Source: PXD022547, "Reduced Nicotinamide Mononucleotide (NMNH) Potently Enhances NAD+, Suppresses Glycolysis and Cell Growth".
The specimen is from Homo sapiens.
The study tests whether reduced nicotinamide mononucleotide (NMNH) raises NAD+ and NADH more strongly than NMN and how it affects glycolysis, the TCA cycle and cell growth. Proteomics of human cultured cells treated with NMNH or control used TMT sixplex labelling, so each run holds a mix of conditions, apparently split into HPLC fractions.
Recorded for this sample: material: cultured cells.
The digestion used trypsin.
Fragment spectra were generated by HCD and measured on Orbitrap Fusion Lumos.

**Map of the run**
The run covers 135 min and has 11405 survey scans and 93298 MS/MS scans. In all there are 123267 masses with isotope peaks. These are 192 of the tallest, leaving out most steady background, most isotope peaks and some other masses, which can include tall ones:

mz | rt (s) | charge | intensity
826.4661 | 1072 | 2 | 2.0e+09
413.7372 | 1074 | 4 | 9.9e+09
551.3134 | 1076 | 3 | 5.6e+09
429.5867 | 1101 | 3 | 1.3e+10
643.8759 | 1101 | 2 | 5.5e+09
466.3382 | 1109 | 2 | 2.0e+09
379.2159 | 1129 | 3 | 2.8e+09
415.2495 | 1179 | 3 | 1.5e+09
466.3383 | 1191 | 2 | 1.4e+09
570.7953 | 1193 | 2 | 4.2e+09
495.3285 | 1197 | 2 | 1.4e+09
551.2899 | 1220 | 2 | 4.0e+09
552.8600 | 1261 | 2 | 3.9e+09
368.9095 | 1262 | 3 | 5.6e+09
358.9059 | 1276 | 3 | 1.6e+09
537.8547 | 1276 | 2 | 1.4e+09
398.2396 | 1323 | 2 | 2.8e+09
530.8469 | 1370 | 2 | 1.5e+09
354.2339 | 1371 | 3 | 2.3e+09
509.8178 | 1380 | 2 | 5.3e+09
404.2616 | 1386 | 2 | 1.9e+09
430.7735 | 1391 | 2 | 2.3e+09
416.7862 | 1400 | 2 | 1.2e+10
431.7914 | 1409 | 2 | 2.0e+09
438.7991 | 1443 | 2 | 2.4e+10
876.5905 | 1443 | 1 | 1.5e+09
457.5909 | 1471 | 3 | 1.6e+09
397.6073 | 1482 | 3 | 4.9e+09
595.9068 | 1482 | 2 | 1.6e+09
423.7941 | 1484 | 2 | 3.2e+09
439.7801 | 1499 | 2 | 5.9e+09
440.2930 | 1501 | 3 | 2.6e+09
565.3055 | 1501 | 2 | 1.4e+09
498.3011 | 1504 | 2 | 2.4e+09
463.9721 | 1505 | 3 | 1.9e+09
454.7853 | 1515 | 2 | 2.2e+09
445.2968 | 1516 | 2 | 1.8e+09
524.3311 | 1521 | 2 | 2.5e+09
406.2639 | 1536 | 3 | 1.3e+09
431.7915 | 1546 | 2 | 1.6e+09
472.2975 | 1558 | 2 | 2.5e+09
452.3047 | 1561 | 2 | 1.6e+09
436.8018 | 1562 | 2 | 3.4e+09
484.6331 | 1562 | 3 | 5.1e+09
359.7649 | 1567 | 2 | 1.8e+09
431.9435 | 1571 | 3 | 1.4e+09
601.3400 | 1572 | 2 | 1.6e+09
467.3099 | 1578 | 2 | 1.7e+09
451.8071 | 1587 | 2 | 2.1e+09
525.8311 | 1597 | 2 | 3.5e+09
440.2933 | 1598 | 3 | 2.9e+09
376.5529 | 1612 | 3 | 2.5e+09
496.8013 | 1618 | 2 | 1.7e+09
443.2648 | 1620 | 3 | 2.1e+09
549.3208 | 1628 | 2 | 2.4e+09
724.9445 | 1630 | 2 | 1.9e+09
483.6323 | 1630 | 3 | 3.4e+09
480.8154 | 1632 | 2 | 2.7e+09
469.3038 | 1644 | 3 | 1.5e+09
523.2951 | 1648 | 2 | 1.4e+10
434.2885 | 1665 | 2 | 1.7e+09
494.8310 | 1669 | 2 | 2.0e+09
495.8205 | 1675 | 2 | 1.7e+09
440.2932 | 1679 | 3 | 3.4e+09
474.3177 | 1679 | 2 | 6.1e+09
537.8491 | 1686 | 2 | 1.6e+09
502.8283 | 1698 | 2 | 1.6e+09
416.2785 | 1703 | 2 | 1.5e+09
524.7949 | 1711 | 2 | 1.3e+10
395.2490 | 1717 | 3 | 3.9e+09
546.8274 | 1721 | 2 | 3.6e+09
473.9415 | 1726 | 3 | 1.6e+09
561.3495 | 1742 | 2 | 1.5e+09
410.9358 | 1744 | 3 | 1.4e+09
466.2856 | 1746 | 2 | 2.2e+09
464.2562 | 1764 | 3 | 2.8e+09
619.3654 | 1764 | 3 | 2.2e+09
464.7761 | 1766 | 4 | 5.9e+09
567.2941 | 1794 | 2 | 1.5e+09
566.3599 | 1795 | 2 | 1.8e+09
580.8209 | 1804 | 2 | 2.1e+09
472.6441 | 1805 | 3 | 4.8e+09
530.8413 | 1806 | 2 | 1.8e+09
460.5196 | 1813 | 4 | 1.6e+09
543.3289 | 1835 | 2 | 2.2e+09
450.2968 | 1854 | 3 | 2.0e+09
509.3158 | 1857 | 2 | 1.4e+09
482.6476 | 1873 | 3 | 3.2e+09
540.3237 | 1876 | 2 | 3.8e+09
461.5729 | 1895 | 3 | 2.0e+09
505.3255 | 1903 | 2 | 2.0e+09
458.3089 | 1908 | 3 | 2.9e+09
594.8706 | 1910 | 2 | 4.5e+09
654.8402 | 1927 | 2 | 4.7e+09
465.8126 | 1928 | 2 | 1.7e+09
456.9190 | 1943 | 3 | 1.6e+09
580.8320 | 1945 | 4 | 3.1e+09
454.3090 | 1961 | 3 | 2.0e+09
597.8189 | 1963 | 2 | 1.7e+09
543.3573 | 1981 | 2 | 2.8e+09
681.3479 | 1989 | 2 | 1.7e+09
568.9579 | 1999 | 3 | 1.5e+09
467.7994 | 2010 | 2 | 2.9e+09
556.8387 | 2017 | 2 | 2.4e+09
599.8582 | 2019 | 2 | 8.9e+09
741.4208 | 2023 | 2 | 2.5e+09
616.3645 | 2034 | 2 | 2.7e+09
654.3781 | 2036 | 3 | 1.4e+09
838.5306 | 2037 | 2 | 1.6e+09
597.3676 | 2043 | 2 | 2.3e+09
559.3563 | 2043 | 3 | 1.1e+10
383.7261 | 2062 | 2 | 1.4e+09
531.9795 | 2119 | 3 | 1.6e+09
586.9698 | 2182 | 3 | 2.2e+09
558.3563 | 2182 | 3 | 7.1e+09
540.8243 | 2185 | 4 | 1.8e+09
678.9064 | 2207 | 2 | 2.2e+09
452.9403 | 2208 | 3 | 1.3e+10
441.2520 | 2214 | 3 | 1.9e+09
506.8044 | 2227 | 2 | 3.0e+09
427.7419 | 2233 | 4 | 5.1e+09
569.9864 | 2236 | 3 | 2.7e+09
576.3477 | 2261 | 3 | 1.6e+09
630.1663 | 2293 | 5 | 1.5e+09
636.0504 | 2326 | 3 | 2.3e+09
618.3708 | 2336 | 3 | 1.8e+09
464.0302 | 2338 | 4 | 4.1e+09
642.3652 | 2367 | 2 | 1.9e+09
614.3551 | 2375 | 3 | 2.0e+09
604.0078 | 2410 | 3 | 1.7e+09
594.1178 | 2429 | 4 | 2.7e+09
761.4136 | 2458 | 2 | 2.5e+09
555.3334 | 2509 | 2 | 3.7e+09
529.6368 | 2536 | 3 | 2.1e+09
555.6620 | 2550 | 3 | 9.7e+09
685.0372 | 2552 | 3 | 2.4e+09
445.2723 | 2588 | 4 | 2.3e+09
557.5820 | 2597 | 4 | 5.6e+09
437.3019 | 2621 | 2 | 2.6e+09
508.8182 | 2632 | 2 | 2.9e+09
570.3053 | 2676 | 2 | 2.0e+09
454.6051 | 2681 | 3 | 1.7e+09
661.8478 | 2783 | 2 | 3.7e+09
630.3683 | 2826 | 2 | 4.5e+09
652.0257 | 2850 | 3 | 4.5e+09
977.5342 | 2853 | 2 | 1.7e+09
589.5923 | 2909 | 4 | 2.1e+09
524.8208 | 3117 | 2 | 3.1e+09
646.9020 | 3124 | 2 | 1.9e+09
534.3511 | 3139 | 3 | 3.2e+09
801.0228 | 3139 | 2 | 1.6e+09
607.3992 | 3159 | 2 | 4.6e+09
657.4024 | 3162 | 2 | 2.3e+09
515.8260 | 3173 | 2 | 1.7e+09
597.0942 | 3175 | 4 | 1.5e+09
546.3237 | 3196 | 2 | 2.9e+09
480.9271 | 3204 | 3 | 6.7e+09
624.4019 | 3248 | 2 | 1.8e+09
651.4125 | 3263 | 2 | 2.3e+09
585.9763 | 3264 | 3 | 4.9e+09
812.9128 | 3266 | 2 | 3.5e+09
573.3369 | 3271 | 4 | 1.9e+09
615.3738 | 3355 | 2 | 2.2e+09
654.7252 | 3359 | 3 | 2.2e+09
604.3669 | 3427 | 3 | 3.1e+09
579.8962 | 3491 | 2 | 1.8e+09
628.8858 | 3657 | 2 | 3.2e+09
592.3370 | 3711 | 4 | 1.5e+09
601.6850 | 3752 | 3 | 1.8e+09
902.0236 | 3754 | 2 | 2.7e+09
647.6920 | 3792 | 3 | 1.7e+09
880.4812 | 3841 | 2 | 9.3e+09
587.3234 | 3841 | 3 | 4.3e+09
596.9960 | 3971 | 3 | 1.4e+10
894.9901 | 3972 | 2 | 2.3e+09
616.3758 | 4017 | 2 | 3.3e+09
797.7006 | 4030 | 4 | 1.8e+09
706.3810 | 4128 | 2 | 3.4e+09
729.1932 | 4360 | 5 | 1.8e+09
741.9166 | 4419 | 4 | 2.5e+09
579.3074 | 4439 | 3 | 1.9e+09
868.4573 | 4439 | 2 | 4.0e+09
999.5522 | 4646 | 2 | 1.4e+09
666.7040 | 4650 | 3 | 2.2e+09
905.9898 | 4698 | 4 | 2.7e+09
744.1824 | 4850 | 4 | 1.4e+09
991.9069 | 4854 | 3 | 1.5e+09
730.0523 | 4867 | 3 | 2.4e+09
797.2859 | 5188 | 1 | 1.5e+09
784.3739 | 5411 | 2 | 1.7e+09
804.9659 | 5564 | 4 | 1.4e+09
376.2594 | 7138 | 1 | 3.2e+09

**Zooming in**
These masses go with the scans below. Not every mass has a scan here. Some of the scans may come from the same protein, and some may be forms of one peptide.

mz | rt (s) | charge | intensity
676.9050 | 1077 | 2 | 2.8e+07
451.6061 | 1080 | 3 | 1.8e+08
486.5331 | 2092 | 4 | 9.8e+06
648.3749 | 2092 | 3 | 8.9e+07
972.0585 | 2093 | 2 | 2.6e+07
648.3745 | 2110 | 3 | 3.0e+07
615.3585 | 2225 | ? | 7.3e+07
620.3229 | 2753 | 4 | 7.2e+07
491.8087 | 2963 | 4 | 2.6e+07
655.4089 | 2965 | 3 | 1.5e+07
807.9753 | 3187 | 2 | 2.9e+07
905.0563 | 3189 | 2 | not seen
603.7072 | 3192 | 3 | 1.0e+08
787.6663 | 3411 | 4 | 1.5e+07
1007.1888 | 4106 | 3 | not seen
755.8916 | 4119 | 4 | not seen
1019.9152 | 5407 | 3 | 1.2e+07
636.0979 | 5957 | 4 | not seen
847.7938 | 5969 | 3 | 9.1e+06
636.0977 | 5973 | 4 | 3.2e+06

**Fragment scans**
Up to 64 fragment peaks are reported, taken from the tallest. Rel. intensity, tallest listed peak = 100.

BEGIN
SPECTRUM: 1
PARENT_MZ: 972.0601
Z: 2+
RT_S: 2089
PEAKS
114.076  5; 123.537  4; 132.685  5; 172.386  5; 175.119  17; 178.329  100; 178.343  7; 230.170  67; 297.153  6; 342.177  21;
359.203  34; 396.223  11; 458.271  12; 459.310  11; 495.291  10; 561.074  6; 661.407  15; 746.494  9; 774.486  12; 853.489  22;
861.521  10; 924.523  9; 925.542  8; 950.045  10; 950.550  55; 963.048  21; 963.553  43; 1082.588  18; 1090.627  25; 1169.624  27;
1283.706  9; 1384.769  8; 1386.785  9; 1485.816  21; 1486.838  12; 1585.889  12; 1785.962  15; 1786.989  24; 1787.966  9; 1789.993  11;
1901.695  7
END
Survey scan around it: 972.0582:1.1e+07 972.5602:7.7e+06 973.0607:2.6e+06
Proposed peptide: [TMT6plex]-KTTTLSGTAPAAGVVPSR (confidence 0.80) or K[TMT6plex]TTTLSGTAPAAGVVPSR (confidence 0.20)
Interpreted peaks (best match): 175.119 y1+ +R | 359.203 y3+ +PS | 458.271 y4+ +V | 853.489 y9+ | 924.523 y10+ +A | 1082.588 y12+ +GT | 1169.624 y13+ +S | 459.310 b2+ +[TMT6plex]-KT | 661.407 b4+ +TT | 774.486 b5+ +L | 861.521 b6+ +S | 1090.627 b9+ +GTA | 1386.785 b13+ | 342.177 y3-NH3+ | 746.494 a5+ | 963.048 parent-H2O++ | 297.153 int. PAAG | 396.223 int. PAAGV | 495.291 int. PAAGVV | 230.170 whole tag | 963.553 parent-H2O++ isotope

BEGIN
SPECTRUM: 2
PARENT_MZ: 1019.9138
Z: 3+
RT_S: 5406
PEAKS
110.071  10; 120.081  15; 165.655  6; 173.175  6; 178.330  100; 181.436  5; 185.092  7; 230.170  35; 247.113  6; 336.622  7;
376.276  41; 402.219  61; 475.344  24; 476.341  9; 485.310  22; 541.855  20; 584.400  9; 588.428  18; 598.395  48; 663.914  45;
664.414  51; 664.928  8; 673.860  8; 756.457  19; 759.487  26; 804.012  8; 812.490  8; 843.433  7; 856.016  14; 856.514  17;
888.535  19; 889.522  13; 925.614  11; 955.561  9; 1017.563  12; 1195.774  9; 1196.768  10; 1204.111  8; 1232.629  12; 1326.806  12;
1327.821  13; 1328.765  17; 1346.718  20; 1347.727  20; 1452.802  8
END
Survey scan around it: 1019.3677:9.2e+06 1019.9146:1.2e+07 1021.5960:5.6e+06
Proposed peptide: [TMT6plex]-GDPIK[TMT6plex]ILMPSLSPTMEEGNIVK[TMT6plex] as its M+1 isotope (confidence 0.99)
Interpreted peaks: 376.276 y1+ +K[TMT6plex] | 475.344 y2+ +V | 588.428 y3+ +I | 759.487 y5+ +GN | 888.535 y6+ +E | 1346.718 y10+ | 673.860 y10++ | 402.219 b2+ +[TMT6plex]-GD | 485.310 b5++ +PIK[TMT6plex] | 541.855 b6++ +I | 1195.774 b7+ +L | 598.395 b7++ | 663.914 b8++ +M | 856.016 b12++ | 1232.629 y9-NH3+ | 185.092 int. PS | 925.614 int. PIK[TMT6plex]ILM | 230.170 whole tag | 664.414 b8++ isotope | 856.514 b12++ isotope | 1196.768 b7+ isotope | 1347.727 y10+ isotope

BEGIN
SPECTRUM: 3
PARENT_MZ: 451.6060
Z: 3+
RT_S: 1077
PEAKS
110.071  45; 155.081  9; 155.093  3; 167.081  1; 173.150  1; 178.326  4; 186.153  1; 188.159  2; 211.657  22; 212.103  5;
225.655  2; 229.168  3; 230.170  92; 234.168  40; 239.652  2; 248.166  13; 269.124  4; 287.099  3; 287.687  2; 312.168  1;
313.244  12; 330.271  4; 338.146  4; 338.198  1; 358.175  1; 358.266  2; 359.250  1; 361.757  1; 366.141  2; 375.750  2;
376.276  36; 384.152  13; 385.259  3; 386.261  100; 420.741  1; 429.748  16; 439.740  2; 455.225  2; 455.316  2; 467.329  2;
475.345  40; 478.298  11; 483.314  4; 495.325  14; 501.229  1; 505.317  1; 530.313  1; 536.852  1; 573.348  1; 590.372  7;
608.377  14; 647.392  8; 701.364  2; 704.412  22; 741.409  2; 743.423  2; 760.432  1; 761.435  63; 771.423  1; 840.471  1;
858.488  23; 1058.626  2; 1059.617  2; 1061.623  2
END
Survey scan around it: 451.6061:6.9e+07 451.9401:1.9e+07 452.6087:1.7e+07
Proposed peptide: HK[TMT6plex]PGGGDVK[TMT6plex] (confidence 0.99)
Interpreted peaks: 376.276 y1+ +K[TMT6plex] | 475.345 y2+ +V | 590.372 y3+ +D | 647.392 y4+ +G | 704.412 y5+ +G | 761.435 y6+ +G | 858.488 y7+ +P | 429.748 y7++ | 608.377 y8++ +K[TMT6plex] | 495.325 b2+ +HK[TMT6plex] | 248.166 b2++ | 439.740 b7++ | 358.266 y1-H2O+ | 359.250 y1-NH3+ | 573.348 y3-NH3+ | 743.423 y6-H2O+ | 840.471 y7-H2O+ | 420.741 y7-H2O++ | 478.298 b2-NH3+ | 239.652 b2-NH3++ | 287.687 b3-H2O++ | 467.329 a2+ | 155.081 int. PG | 212.103 int. PGG | 269.124 int. PGGG | 287.099 int. GGGD | 384.152 int. PGGGD | 455.316 int. K[TMT6plex]P | 110.071 imm. H | 230.170 whole tag

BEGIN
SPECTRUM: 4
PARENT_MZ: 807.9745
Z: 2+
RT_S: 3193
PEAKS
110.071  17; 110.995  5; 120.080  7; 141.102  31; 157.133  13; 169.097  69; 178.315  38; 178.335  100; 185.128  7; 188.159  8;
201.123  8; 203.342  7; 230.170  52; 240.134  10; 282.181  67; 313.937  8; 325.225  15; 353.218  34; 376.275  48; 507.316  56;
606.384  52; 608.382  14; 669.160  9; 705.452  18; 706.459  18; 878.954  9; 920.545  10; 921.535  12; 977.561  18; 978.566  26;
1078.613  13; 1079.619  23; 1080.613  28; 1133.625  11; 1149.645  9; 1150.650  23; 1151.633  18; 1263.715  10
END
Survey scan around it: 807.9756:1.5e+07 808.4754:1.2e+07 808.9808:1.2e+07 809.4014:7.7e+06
Proposed peptide: LAPALATGNTVVMK[TMT6plex] (confidence 0.99)
Interpreted peaks: 376.275 y1+ +K[TMT6plex] | 507.316 y2+ +M | 606.384 y3+ +V | 705.452 y4+ +V | 920.545 y6+ +NT | 977.561 y7+ +G | 1078.613 y8+ +T | 1149.645 y9+ +A | 185.128 b2+ +LA | 282.181 b3+ +P | 353.218 b4+ +A | 157.133 a2+ | 325.225 a4+ | 240.134 int. APA | 230.170 whole tag

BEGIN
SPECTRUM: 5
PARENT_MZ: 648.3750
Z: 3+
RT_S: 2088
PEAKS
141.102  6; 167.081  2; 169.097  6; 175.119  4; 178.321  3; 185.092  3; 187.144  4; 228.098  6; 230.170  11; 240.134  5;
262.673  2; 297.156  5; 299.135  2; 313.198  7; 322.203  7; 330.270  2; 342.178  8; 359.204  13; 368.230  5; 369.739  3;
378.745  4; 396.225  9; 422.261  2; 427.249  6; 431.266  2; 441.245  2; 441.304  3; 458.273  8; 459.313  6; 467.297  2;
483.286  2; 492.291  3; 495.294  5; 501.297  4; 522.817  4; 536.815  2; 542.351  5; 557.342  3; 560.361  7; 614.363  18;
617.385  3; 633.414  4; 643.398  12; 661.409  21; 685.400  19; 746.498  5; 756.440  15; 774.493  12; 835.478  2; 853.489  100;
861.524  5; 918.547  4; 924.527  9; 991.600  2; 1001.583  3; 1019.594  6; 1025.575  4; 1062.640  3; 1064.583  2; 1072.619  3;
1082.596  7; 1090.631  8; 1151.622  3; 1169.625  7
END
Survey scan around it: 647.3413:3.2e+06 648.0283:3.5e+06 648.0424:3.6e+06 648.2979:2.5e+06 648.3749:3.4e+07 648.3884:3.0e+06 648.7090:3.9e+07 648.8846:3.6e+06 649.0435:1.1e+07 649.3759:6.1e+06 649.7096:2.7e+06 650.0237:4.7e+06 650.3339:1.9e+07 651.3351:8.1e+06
Proposed peptide: K[TMT6plex]TTTLSGTAPAAGVVPSR (confidence 0.98)
Interpreted peaks: 175.119 y1+ +R | 359.204 y3+ +PS | 458.273 y4+ +V | 557.342 y5+ +V | 614.363 y6+ +G | 685.400 y7+ +A | 756.440 y8+ +A | 853.489 y9+ +P | 427.249 y9++ | 924.527 y10+ +A | 1025.575 y11+ +T | 1082.596 y12+ +G | 1169.625 y13+ +S | 459.313 b2+ +K[TMT6plex]T | 560.361 b3+ +T | 661.409 b4+ +T | 774.493 b5+ +L | 861.524 b6+ +S | 431.266 b6++ | 918.547 b7+ +G | 1019.594 b8+ +T | 1090.631 b9+ +A | 342.178 y3-NH3+ | 441.245 y4-NH3+ | 835.478 y9-H2O+ | 1064.583 y12-H2O+ | 1151.622 y13-H2O+ | 441.304 b2-H2O+ | 542.351 b3-H2O+ | 643.398 b4-H2O+ | 322.203 b4-H2O++ | 378.745 b5-H2O++ | 422.261 b6-H2O++ | 1001.583 b8-H2O+ | 501.297 b8-H2O++ | 1072.619 b9-H2O+ | 536.815 b9-H2O++ | 330.270 a1+ | 633.414 a4+ | 746.498 a5+ | 991.600 a8+ | 1062.640 a9+ | 141.102 int. AP-CO | 167.081 int. PS-H2O | 169.097 int. AP | 185.092 int. PS | 240.134 int. APA | 297.156 int. PAAG | 396.225 int. PAAGV | 495.294 int. PAAGVV | 230.170 whole tag

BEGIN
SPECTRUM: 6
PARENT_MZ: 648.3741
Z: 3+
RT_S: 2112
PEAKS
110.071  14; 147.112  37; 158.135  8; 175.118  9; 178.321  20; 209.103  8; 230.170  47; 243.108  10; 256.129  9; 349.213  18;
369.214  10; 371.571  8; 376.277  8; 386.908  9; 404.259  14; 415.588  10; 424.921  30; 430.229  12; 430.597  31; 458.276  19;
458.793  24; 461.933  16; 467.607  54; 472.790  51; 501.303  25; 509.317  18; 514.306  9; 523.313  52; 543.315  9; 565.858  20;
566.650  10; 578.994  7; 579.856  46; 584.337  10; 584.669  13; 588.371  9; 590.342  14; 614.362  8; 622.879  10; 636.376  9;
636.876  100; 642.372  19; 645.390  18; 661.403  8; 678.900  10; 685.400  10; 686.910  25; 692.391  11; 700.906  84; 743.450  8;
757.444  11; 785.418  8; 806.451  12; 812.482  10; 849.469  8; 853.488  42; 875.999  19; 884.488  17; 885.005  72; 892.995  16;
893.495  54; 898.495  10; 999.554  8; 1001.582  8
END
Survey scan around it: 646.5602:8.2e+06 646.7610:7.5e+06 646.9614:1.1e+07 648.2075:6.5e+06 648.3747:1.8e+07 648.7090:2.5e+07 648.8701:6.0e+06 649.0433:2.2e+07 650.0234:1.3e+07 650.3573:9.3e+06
Proposed peptide: K[TMT6plex]TTTLSGTAPAAGVVPSR (confidence 0.35) or [TMT6plex]-KTTTLSGTAPAAGVVPSR (confidence 0.05)
Interpreted peaks (best match): 175.118 y1+ +R | 458.276 y4+ +VPS | 614.362 y6+ +GV | 685.400 y7+ +A | 853.488 y9+ +PA | 692.391 y15++ | 661.403 b4+ | 885.005 b17++ | 1001.582 b8-H2O+ | 501.303 b8-H2O++ | 875.999 b17-H2O++ | 642.372 parent-H2O+++ | 230.170 whole tag

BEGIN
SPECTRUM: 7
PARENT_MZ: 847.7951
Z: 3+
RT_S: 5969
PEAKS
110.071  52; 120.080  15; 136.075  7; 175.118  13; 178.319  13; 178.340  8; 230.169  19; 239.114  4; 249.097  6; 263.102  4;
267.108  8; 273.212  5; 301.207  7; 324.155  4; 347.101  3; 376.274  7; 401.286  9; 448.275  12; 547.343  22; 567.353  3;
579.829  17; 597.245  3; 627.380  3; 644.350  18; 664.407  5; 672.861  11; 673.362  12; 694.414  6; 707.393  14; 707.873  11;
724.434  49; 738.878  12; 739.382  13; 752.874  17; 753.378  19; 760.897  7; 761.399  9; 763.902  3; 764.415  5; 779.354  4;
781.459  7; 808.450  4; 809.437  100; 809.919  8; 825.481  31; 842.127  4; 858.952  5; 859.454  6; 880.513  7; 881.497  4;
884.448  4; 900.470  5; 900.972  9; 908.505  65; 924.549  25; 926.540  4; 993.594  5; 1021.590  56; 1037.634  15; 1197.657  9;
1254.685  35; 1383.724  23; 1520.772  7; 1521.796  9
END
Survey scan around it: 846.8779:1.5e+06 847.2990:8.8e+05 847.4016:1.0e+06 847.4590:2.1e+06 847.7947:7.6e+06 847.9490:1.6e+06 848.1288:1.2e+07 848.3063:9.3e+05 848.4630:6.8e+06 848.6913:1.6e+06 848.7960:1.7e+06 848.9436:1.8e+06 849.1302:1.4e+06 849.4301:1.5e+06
Proposed peptide: [TMT6plex]-AFVFDVIHEGC[Carbamidomethyl]LVTPPELLR (confidence 0.99)
Interpreted peaks: 175.118 y1+ +R | 401.286 y3+ +LL | 627.380 y5+ +PE | 724.434 y6+ +P | 825.481 y7+ +T | 924.549 y8+ +V | 1037.634 y9+ +L | 1197.657 y10+ +C[Carbamidomethyl] | 1254.685 y11+ +G | 1383.724 y12+ +E | 760.897 y13++ +H | 301.207 b1+ +[TMT6plex]-A | 448.275 b2+ +F | 547.343 b3+ +V | 694.414 b4+ +F | 809.437 b5+ +D | 908.505 b6+ +V | 1021.590 b7+ +I | 579.829 b8++ +H | 644.350 b9++ +E | 672.861 b10++ +G | 752.874 b11++ +C[Carbamidomethyl] | 858.952 b13++ +LV | 808.450 y7-NH3+ | 900.470 b14-H2O++ | 273.212 a1+ | 880.513 a6+ | 993.594 a7+ | 842.127 parent-NH3+++ | 239.114 int. HE-CO | 249.097 int. HE-H2O | 263.102 int. FD | 267.108 int. HE | 324.155 int. PPE | 347.101 int. EGC[Carbamidomethyl] | 110.071 imm. H | 120.080 imm. F | 230.169 whole tag | 673.362 b10++ isotope | 753.378 b11++ isotope | 761.399 y13++ isotope | 859.454 b13++ isotope | 900.972 b14-H2O++ isotope

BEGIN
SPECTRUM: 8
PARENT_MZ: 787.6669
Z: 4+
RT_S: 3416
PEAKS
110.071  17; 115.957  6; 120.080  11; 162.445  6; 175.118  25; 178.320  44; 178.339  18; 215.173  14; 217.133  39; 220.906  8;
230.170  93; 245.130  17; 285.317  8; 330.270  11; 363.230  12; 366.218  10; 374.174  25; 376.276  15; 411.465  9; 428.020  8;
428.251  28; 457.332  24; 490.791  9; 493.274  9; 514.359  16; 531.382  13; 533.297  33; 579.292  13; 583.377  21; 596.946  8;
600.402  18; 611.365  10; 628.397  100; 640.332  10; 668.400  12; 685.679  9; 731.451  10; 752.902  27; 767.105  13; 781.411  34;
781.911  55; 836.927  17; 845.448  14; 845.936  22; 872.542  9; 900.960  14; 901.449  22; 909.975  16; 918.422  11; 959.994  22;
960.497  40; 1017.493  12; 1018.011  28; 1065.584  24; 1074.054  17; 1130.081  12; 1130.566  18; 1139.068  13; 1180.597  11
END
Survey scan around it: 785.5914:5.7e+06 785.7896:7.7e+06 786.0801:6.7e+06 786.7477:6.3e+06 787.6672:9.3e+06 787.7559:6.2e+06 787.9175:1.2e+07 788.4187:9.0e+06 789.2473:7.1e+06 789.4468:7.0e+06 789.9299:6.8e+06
Proposed peptide: K[TMT6plex]VGNPFELDTQQGPQVDK[TMT6plex]EQFER (confidence 0.99)
Interpreted peaks: 175.118 y1+ +R | 579.292 y4+ +QFE | 1065.584 y6+ +K[TMT6plex]E | 533.297 y6++ | 1180.597 y7+ +D | 752.902 y10++ +PQV | 781.411 y11++ +G | 845.448 y12++ +Q | 959.994 y14++ +TQ | 640.332 y14+++ | 1017.493 y15++ +D | 1074.054 y16++ +L | 457.332 b2+ +K[TMT6plex]V | 514.359 b3+ +G | 628.397 b4+ +N | 363.230 b5++ +P | 836.927 y12-NH3++ | 900.960 y13-NH3++ | 611.365 b4-NH3+ | 428.251 b6-NH3++ | 330.270 a1+ | 600.402 a4+ | 217.133 int. PF-CO | 245.130 int. PF | 120.080 imm. F | 230.170 whole tag | 781.911 y11++ isotope | 960.497 y14++ isotope

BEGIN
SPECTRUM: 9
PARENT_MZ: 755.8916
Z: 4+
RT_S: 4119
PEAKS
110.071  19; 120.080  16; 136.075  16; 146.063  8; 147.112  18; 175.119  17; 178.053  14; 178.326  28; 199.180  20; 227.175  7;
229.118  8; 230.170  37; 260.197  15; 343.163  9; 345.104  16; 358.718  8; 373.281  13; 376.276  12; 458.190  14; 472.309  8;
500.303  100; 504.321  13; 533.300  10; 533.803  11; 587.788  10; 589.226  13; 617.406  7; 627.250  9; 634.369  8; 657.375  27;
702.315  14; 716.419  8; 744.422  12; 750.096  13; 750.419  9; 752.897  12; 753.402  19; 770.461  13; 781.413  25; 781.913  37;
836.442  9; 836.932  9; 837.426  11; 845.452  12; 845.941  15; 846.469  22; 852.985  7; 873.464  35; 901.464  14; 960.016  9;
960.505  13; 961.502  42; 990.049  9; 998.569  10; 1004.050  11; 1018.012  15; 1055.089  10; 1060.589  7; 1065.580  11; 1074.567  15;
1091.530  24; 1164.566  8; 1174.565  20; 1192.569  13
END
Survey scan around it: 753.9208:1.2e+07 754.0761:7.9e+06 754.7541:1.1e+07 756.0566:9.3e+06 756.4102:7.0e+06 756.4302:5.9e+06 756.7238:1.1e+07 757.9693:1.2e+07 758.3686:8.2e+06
Proposed peptide: [TMT6plex]-VGNPFELDTQQGPQVDK[TMT6plex]EQFER as its M+1 isotope (confidence 0.50) or [TMT6plex]-VGNPFELDTQQ[Deamidated]GPQVDK[TMT6plex]EQFER (confidence 0.15) or [TMT6plex]-VGNPFELDTQ[Deamidated]QGPQVDK[TMT6plex]EQFER (confidence 0.10) or [TMT6plex]-VGNPFELDTQQGPQ[Deamidated]VDK[TMT6plex]EQFER (confidence 0.10)
Interpreted peaks (best match): 175.119 y1+ +R | 1065.580 y6+ | 533.300 y6++ | 752.897 y10++ | 781.413 y11++ +G | 845.452 y12++ +Q | 500.303 b3+ +[TMT6plex]-VGN | 744.422 b5+ +PF | 873.464 b6+ +E | 836.442 y12-H2O++ | 836.932 y12-NH3++ | 472.309 a3+ | 343.163 int. QVD | 120.080 imm. F | 230.170 whole tag | 533.803 y6++ isotope | 753.402 y10++ isotope | 781.913 y11++ isotope

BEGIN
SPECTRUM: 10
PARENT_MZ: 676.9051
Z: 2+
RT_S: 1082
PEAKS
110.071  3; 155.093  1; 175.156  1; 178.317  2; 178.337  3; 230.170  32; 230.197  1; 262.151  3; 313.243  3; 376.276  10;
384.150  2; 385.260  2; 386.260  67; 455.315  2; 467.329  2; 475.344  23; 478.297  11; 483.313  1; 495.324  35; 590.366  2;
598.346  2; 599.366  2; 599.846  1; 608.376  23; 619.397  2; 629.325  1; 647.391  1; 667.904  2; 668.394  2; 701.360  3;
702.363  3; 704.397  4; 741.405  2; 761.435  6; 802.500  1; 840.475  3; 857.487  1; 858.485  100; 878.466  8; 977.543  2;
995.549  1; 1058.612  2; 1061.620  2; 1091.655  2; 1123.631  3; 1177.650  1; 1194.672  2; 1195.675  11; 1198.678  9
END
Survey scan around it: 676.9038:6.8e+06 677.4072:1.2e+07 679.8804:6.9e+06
The same neutral mass as scan 3, at another charge and at about the same time. Recurring here: scan 3's b2+, y1+, y2+, y3+, y4+, y6+, y7+ and y8++.
Proposed peptide: HK[TMT6plex]PGGGDVK[TMT6plex] (confidence 0.99)
Interpreted peaks: 376.276 y1+ +K[TMT6plex] | 475.344 y2+ +V | 590.366 y3+ +D | 647.391 y4+ +G | 761.435 y6+ +GG | 858.485 y7+ +P | 608.376 y8++ +K[TMT6plex] | 495.324 b2+ +HK[TMT6plex] | 878.466 b7+ | 977.543 b8+ +V | 840.475 y7-H2O+ | 599.366 y8-H2O++ | 478.297 b2-NH3+ | 467.329 a2+ | 667.904 parent-H2O++ | 668.394 parent-NH3++ | 384.150 int. PGGGD | 455.315 int. K[TMT6plex]P | 110.071 imm. H | 230.170 whole tag

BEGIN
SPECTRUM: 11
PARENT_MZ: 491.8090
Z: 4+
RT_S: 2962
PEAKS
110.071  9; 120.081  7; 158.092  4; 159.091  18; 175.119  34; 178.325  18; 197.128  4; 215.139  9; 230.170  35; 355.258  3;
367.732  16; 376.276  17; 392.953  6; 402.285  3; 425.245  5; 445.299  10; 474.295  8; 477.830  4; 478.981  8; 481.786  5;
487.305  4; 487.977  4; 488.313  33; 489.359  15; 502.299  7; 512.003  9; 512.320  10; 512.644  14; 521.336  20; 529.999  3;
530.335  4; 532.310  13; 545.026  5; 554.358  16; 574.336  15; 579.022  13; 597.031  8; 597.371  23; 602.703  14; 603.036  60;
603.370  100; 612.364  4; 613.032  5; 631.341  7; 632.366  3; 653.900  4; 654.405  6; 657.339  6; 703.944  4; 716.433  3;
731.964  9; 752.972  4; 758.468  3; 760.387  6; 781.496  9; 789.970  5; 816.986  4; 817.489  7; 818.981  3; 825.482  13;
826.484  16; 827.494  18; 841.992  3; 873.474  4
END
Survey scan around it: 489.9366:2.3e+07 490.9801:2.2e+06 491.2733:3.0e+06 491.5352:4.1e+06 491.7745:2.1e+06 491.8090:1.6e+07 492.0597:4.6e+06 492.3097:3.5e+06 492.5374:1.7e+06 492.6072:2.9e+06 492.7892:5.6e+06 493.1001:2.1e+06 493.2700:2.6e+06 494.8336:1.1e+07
Proposed peptide: [TMT6plex]-FK[TMT6plex]K[TMT6plex]IEEVVER (confidence 0.99)
Interpreted peaks: 175.119 y1+ +R | 502.299 y4+ +VVE | 631.341 y5+ +E | 760.387 y6+ +E | 873.474 y7+ +I | 529.999 y9+++ +K[TMT6plex]K[TMT6plex] | 402.285 b4+++ | 445.299 b5+++ +E | 731.964 b6++ +E | 488.313 b6+++ | 781.496 b7++ +V | 521.336 b7+++ | 554.358 b8+++ +V | 597.371 b9+++ +E | 158.092 y1-NH3+ | 487.305 parent-H2O++++ | 120.081 imm. F | 230.170 whole tag | 530.335 y9+++ isotope

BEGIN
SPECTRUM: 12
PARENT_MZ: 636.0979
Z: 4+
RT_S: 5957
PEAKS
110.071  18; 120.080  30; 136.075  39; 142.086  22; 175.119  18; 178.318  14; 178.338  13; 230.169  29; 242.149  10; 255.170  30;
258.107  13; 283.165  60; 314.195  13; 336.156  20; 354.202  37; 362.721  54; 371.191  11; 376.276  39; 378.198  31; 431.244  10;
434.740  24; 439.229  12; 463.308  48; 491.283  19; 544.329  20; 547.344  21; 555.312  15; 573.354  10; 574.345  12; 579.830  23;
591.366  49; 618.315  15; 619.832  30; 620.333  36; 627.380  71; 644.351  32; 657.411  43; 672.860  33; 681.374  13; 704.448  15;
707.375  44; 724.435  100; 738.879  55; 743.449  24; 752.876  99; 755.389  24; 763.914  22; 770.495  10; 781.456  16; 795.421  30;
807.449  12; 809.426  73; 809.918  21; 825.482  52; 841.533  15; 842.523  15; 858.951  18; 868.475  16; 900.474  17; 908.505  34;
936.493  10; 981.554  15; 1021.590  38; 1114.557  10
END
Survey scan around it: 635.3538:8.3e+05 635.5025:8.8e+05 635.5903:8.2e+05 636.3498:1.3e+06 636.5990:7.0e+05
Same neutral mass as scan 7, at another charge and at about the same time. Recurring here: that scan's b9++, b10++, b11++, b13++, y1+, y5+, y6+ and y7+.
Proposed peptide: [TMT6plex]-AFVFDVIHEGC[Carbamidomethyl]LVTPPELLR (confidence 0.99)
Interpreted peaks: 175.119 y1+ +R | 627.380 y5+ | 314.195 y5++ | 724.435 y6+ +P | 362.721 y6++ | 825.482 y7+ +T | 547.344 b3+ +[TMT6plex]-AFV | 908.505 b6+ +FDV | 1021.590 b7+ +I | 579.830 b8++ +H | 644.351 b9++ +E | 672.860 b10++ +G | 752.876 b11++ +C[Carbamidomethyl] | 858.951 b13++ +LV | 900.474 b14-H2O++ | 110.071 imm. H | 120.080 imm. F | 230.169 whole tag

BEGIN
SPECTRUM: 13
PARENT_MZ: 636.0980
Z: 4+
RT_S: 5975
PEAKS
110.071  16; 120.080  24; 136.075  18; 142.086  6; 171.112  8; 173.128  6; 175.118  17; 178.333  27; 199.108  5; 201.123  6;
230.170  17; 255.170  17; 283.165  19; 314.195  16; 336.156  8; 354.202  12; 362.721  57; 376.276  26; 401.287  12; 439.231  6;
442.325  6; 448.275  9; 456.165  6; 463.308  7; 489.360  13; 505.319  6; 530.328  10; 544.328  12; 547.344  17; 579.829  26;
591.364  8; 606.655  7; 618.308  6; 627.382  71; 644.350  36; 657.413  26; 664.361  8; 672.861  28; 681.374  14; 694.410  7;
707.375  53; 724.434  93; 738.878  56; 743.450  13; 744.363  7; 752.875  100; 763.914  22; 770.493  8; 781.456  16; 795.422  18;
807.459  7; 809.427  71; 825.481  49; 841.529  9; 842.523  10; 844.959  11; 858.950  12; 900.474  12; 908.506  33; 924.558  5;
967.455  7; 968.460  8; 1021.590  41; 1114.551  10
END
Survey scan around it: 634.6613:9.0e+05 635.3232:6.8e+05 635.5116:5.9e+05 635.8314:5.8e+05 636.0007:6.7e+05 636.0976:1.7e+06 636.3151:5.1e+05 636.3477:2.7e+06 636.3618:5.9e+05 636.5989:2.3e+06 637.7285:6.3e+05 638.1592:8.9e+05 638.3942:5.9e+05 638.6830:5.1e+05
The same precursor as scan 12 and at about the same time. Shared peaks include that scan's b11++, b13++, y1+, y5+, y5++, y6+, y6++ and y7+.
Proposed peptide: [TMT6plex]-AFVFDVIHEGC[Carbamidomethyl]LVTPPELLR (confidence 0.99)
Interpreted peaks: 175.118 y1+ +R | 401.287 y3+ +LL | 530.328 y4+ +E | 627.382 y5+ +P | 314.195 y5++ | 724.434 y6+ +P | 362.721 y6++ | 825.481 y7+ +T | 924.558 y8+ +V | 448.275 b2+ +[TMT6plex]-AF | 547.344 b3+ +V | 694.410 b4+ +F | 908.506 b6+ +DV | 1021.590 b7+ +I | 579.829 b8++ +H | 644.350 b9++ +E | 672.861 b10++ +G | 752.875 b11++ +C[Carbamidomethyl] | 858.950 b13++ +LV | 900.474 b14-H2O++ | 171.112 int. TP-CO | 173.128 int. VT-CO | 199.108 int. TP | 201.123 int. VT | 110.071 imm. H | 120.080 imm. F | 230.170 whole tag

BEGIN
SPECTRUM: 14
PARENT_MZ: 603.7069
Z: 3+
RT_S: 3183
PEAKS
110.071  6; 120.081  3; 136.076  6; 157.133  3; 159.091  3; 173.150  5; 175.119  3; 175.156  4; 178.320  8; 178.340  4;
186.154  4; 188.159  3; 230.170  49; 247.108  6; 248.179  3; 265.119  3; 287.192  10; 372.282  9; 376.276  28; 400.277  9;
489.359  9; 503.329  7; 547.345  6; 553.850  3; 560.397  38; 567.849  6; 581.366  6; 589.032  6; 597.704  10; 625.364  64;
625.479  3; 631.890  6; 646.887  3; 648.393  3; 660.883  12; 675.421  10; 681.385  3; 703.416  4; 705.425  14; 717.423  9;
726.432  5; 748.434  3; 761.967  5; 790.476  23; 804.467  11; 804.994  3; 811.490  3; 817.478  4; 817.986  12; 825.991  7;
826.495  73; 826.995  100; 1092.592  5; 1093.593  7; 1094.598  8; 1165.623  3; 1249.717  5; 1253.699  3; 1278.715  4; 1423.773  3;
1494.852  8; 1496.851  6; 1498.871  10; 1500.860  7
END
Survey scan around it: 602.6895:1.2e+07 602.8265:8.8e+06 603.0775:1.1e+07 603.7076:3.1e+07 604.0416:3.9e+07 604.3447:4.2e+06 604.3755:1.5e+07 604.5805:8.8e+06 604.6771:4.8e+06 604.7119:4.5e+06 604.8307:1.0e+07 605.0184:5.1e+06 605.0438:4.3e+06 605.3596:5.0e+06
Proposed peptide: [TMT6plex]-GIFTK[TMT6plex]EDALK[TMT6plex] (confidence 0.99)
Interpreted peaks: 376.276 y1+ +K[TMT6plex] | 489.359 y2+ +L | 560.397 y3+ +A | 675.421 y4+ +D | 804.467 y5+ +E | 581.366 y6++ +K[TMT6plex] | 631.890 y7++ +T | 705.425 y8++ +F | 761.967 y9++ +I | 287.192 b1+ +[TMT6plex]-G | 400.277 b2+ +I | 547.345 b3+ +F | 648.393 b4+ +T | 503.329 b5++ +K[TMT6plex] | 567.849 b6++ +E | 1249.717 b7+ +D | 625.364 b7++ | 660.883 b8++ +A | 717.423 b9++ +L | 372.282 a2+ | 597.704 parent-H2O+++ | 120.081 imm. F | 230.170 whole tag

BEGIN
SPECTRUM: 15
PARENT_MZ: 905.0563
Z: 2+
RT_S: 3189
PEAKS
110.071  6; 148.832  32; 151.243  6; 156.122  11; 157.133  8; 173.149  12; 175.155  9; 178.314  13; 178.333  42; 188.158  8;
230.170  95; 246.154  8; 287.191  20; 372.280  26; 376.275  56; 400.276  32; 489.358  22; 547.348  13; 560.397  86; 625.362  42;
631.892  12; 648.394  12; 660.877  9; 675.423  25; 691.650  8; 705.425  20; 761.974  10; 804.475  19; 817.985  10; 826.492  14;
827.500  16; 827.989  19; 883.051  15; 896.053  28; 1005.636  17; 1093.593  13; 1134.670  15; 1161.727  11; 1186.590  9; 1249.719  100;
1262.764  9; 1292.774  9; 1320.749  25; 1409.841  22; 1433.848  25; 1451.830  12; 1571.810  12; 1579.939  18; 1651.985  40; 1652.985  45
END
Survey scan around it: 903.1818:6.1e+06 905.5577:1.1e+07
Same neutral mass as scan 14, in a different charge state and at about the same time. Shared peaks include that scan's y1+, y2+, y3+, y4+, y5+, y7++, y8++ and y9++.
Proposed peptide: [TMT6plex]-GIFTK[TMT6plex]EDALK[TMT6plex] (confidence 0.99)
Interpreted peaks: 376.275 y1+ +K[TMT6plex] | 489.358 y2+ +L | 560.397 y3+ +A | 675.423 y4+ +D | 804.475 y5+ +E | 1161.727 y6+ +K[TMT6plex] | 1262.764 y7+ +T | 631.892 y7++ | 1409.841 y8+ +F | 705.425 y8++ | 761.974 y9++ +I | 287.191 b1+ +[TMT6plex]-G | 400.276 b2+ +I | 547.348 b3+ +F | 648.394 b4+ +T | 1005.636 b5+ +K[TMT6plex] | 1134.670 b6+ +E | 1249.719 b7+ +D | 625.362 b7++ | 1320.749 b8+ +A | 660.877 b8++ | 1433.848 b9+ +L | 372.280 a2+ | 896.053 parent-H2O++ | 230.170 whole tag

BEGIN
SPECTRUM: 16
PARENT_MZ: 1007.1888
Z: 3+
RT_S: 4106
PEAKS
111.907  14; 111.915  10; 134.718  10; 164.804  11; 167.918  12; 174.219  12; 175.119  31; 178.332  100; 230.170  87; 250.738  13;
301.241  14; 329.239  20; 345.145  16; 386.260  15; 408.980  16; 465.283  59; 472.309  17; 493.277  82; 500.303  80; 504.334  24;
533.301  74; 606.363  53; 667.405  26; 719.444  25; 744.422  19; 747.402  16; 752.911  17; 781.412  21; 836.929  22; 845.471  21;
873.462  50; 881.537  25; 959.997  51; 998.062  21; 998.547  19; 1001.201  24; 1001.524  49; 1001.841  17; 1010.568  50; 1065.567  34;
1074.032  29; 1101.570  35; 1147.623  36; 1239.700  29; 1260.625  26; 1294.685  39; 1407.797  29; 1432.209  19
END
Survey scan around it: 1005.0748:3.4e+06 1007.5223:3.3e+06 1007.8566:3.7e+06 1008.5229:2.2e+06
Relative to scan 8, the neutral mass is about 128.09 Da lighter. Recurring here: that scan's y1+, y6++, y10++, y11++ and y14++. Moved by the same mass: scan 8's b2+ to 329.239 (b1+ here), b3+ to 386.260 (b2+ here), b4+ to 500.303 (b3+ here).
Proposed peptide: [TMT6plex]-VGNPFELDTQQGPQVDK[TMT6plex]EQFER (confidence 0.90)
Interpreted peaks: 175.119 y1+ +R | 533.301 y6++ | 752.911 y10++ | 781.412 y11++ +G | 959.997 y14++ +TQQ | 1260.625 y19++ | 329.239 b1+ +[TMT6plex]-V | 386.260 b2+ +G | 500.303 b3+ +N | 744.422 b5+ +PF | 873.462 b6+ +E | 1101.570 b8+ +LD | 836.929 y12-NH3++ | 1147.623 b17-H2O++ | 301.241 a1+ | 472.309 a3+ | 845.471 a6+ | 1001.524 parent-NH3+++ | 230.170 whole tag

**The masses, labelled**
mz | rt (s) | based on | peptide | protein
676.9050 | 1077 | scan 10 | HK[TMT6plex]PGGGDVK[TMT6plex] | MAP4
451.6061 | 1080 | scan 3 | HK[TMT6plex]PGGGDVK[TMT6plex] | MAP4
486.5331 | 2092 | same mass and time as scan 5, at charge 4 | K[TMT6plex]TTTLSGTAPAAGVVPSR | MAP4
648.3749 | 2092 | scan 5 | K[TMT6plex]TTTLSGTAPAAGVVPSR | MAP4
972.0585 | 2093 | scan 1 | [TMT6plex]-KTTTLSGTAPAAGVVPSR (site uncertain) | MAP4
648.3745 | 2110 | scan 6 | K[TMT6plex]TTTLSGTAPAAGVVPSR (only a guess) | MAP4, if the peptide is right
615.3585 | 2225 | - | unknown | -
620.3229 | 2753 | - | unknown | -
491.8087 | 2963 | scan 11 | [TMT6plex]-FK[TMT6plex]K[TMT6plex]IEEVVER | ALDH1B1
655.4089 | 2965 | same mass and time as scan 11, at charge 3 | [TMT6plex]-FK[TMT6plex]K[TMT6plex]IEEVVER | ALDH1B1
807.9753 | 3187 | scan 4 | LAPALATGNTVVMK[TMT6plex] | ALDH1B1
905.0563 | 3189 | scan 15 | [TMT6plex]-GIFTK[TMT6plex]EDALK[TMT6plex] | PDHX
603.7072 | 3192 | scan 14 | [TMT6plex]-GIFTK[TMT6plex]EDALK[TMT6plex] | PDHX
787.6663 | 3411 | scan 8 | K[TMT6plex]VGNPFELDTQQGPQVDK[TMT6plex]EQFER | ALDH1B1
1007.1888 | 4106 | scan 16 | [TMT6plex]-VGNPFELDTQQGPQVDK[TMT6plex]EQFER | ALDH1B1
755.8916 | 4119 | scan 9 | [TMT6plex]-VGNPFELDTQQGPQVDK[TMT6plex]EQFER as its M+1 isotope (modification uncertain) | ALDH1B1
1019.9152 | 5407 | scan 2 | [TMT6plex]-GDPIK[TMT6plex]ILMPSLSPTMEEGNIVK[TMT6plex] as its M+1 isotope | PDHX
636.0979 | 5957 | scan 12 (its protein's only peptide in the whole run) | [TMT6plex]-AFVFDVIHEGC[Carbamidomethyl]LVTPPELLR | CROT (rests on one peptide)
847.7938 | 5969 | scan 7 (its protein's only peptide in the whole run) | [TMT6plex]-AFVFDVIHEGC[Carbamidomethyl]LVTPPELLR | CROT (rests on one peptide)
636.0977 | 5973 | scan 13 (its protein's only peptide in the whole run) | [TMT6plex]-AFVFDVIHEGC[Carbamidomethyl]LVTPPELLR | CROT (rests on one peptide)

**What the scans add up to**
- Scans 1, 3, 5 and 10: 2 peptides of Microtubule-associated protein 4 (MAP4, P27816). These scans cover residues 871-888 and 1047-1055 of its 1152 residues. Scan 6 may belong here too.
- Scans 2, 14 and 15: 2 peptides of Pyruvate dehydrogenase protein X component, mitochondrial (PDHX, O00330). These scans cover residues 54-75 and 209-218 of its 501 residues.
- Scans 4, 8, 9, 11 and 16: 4 peptides of Aldehyde dehydrogenase X, mitochondrial (ALDH1B1, P30837). These scans cover residues 196-209, 347-369 and 427-436 of its 517 residues.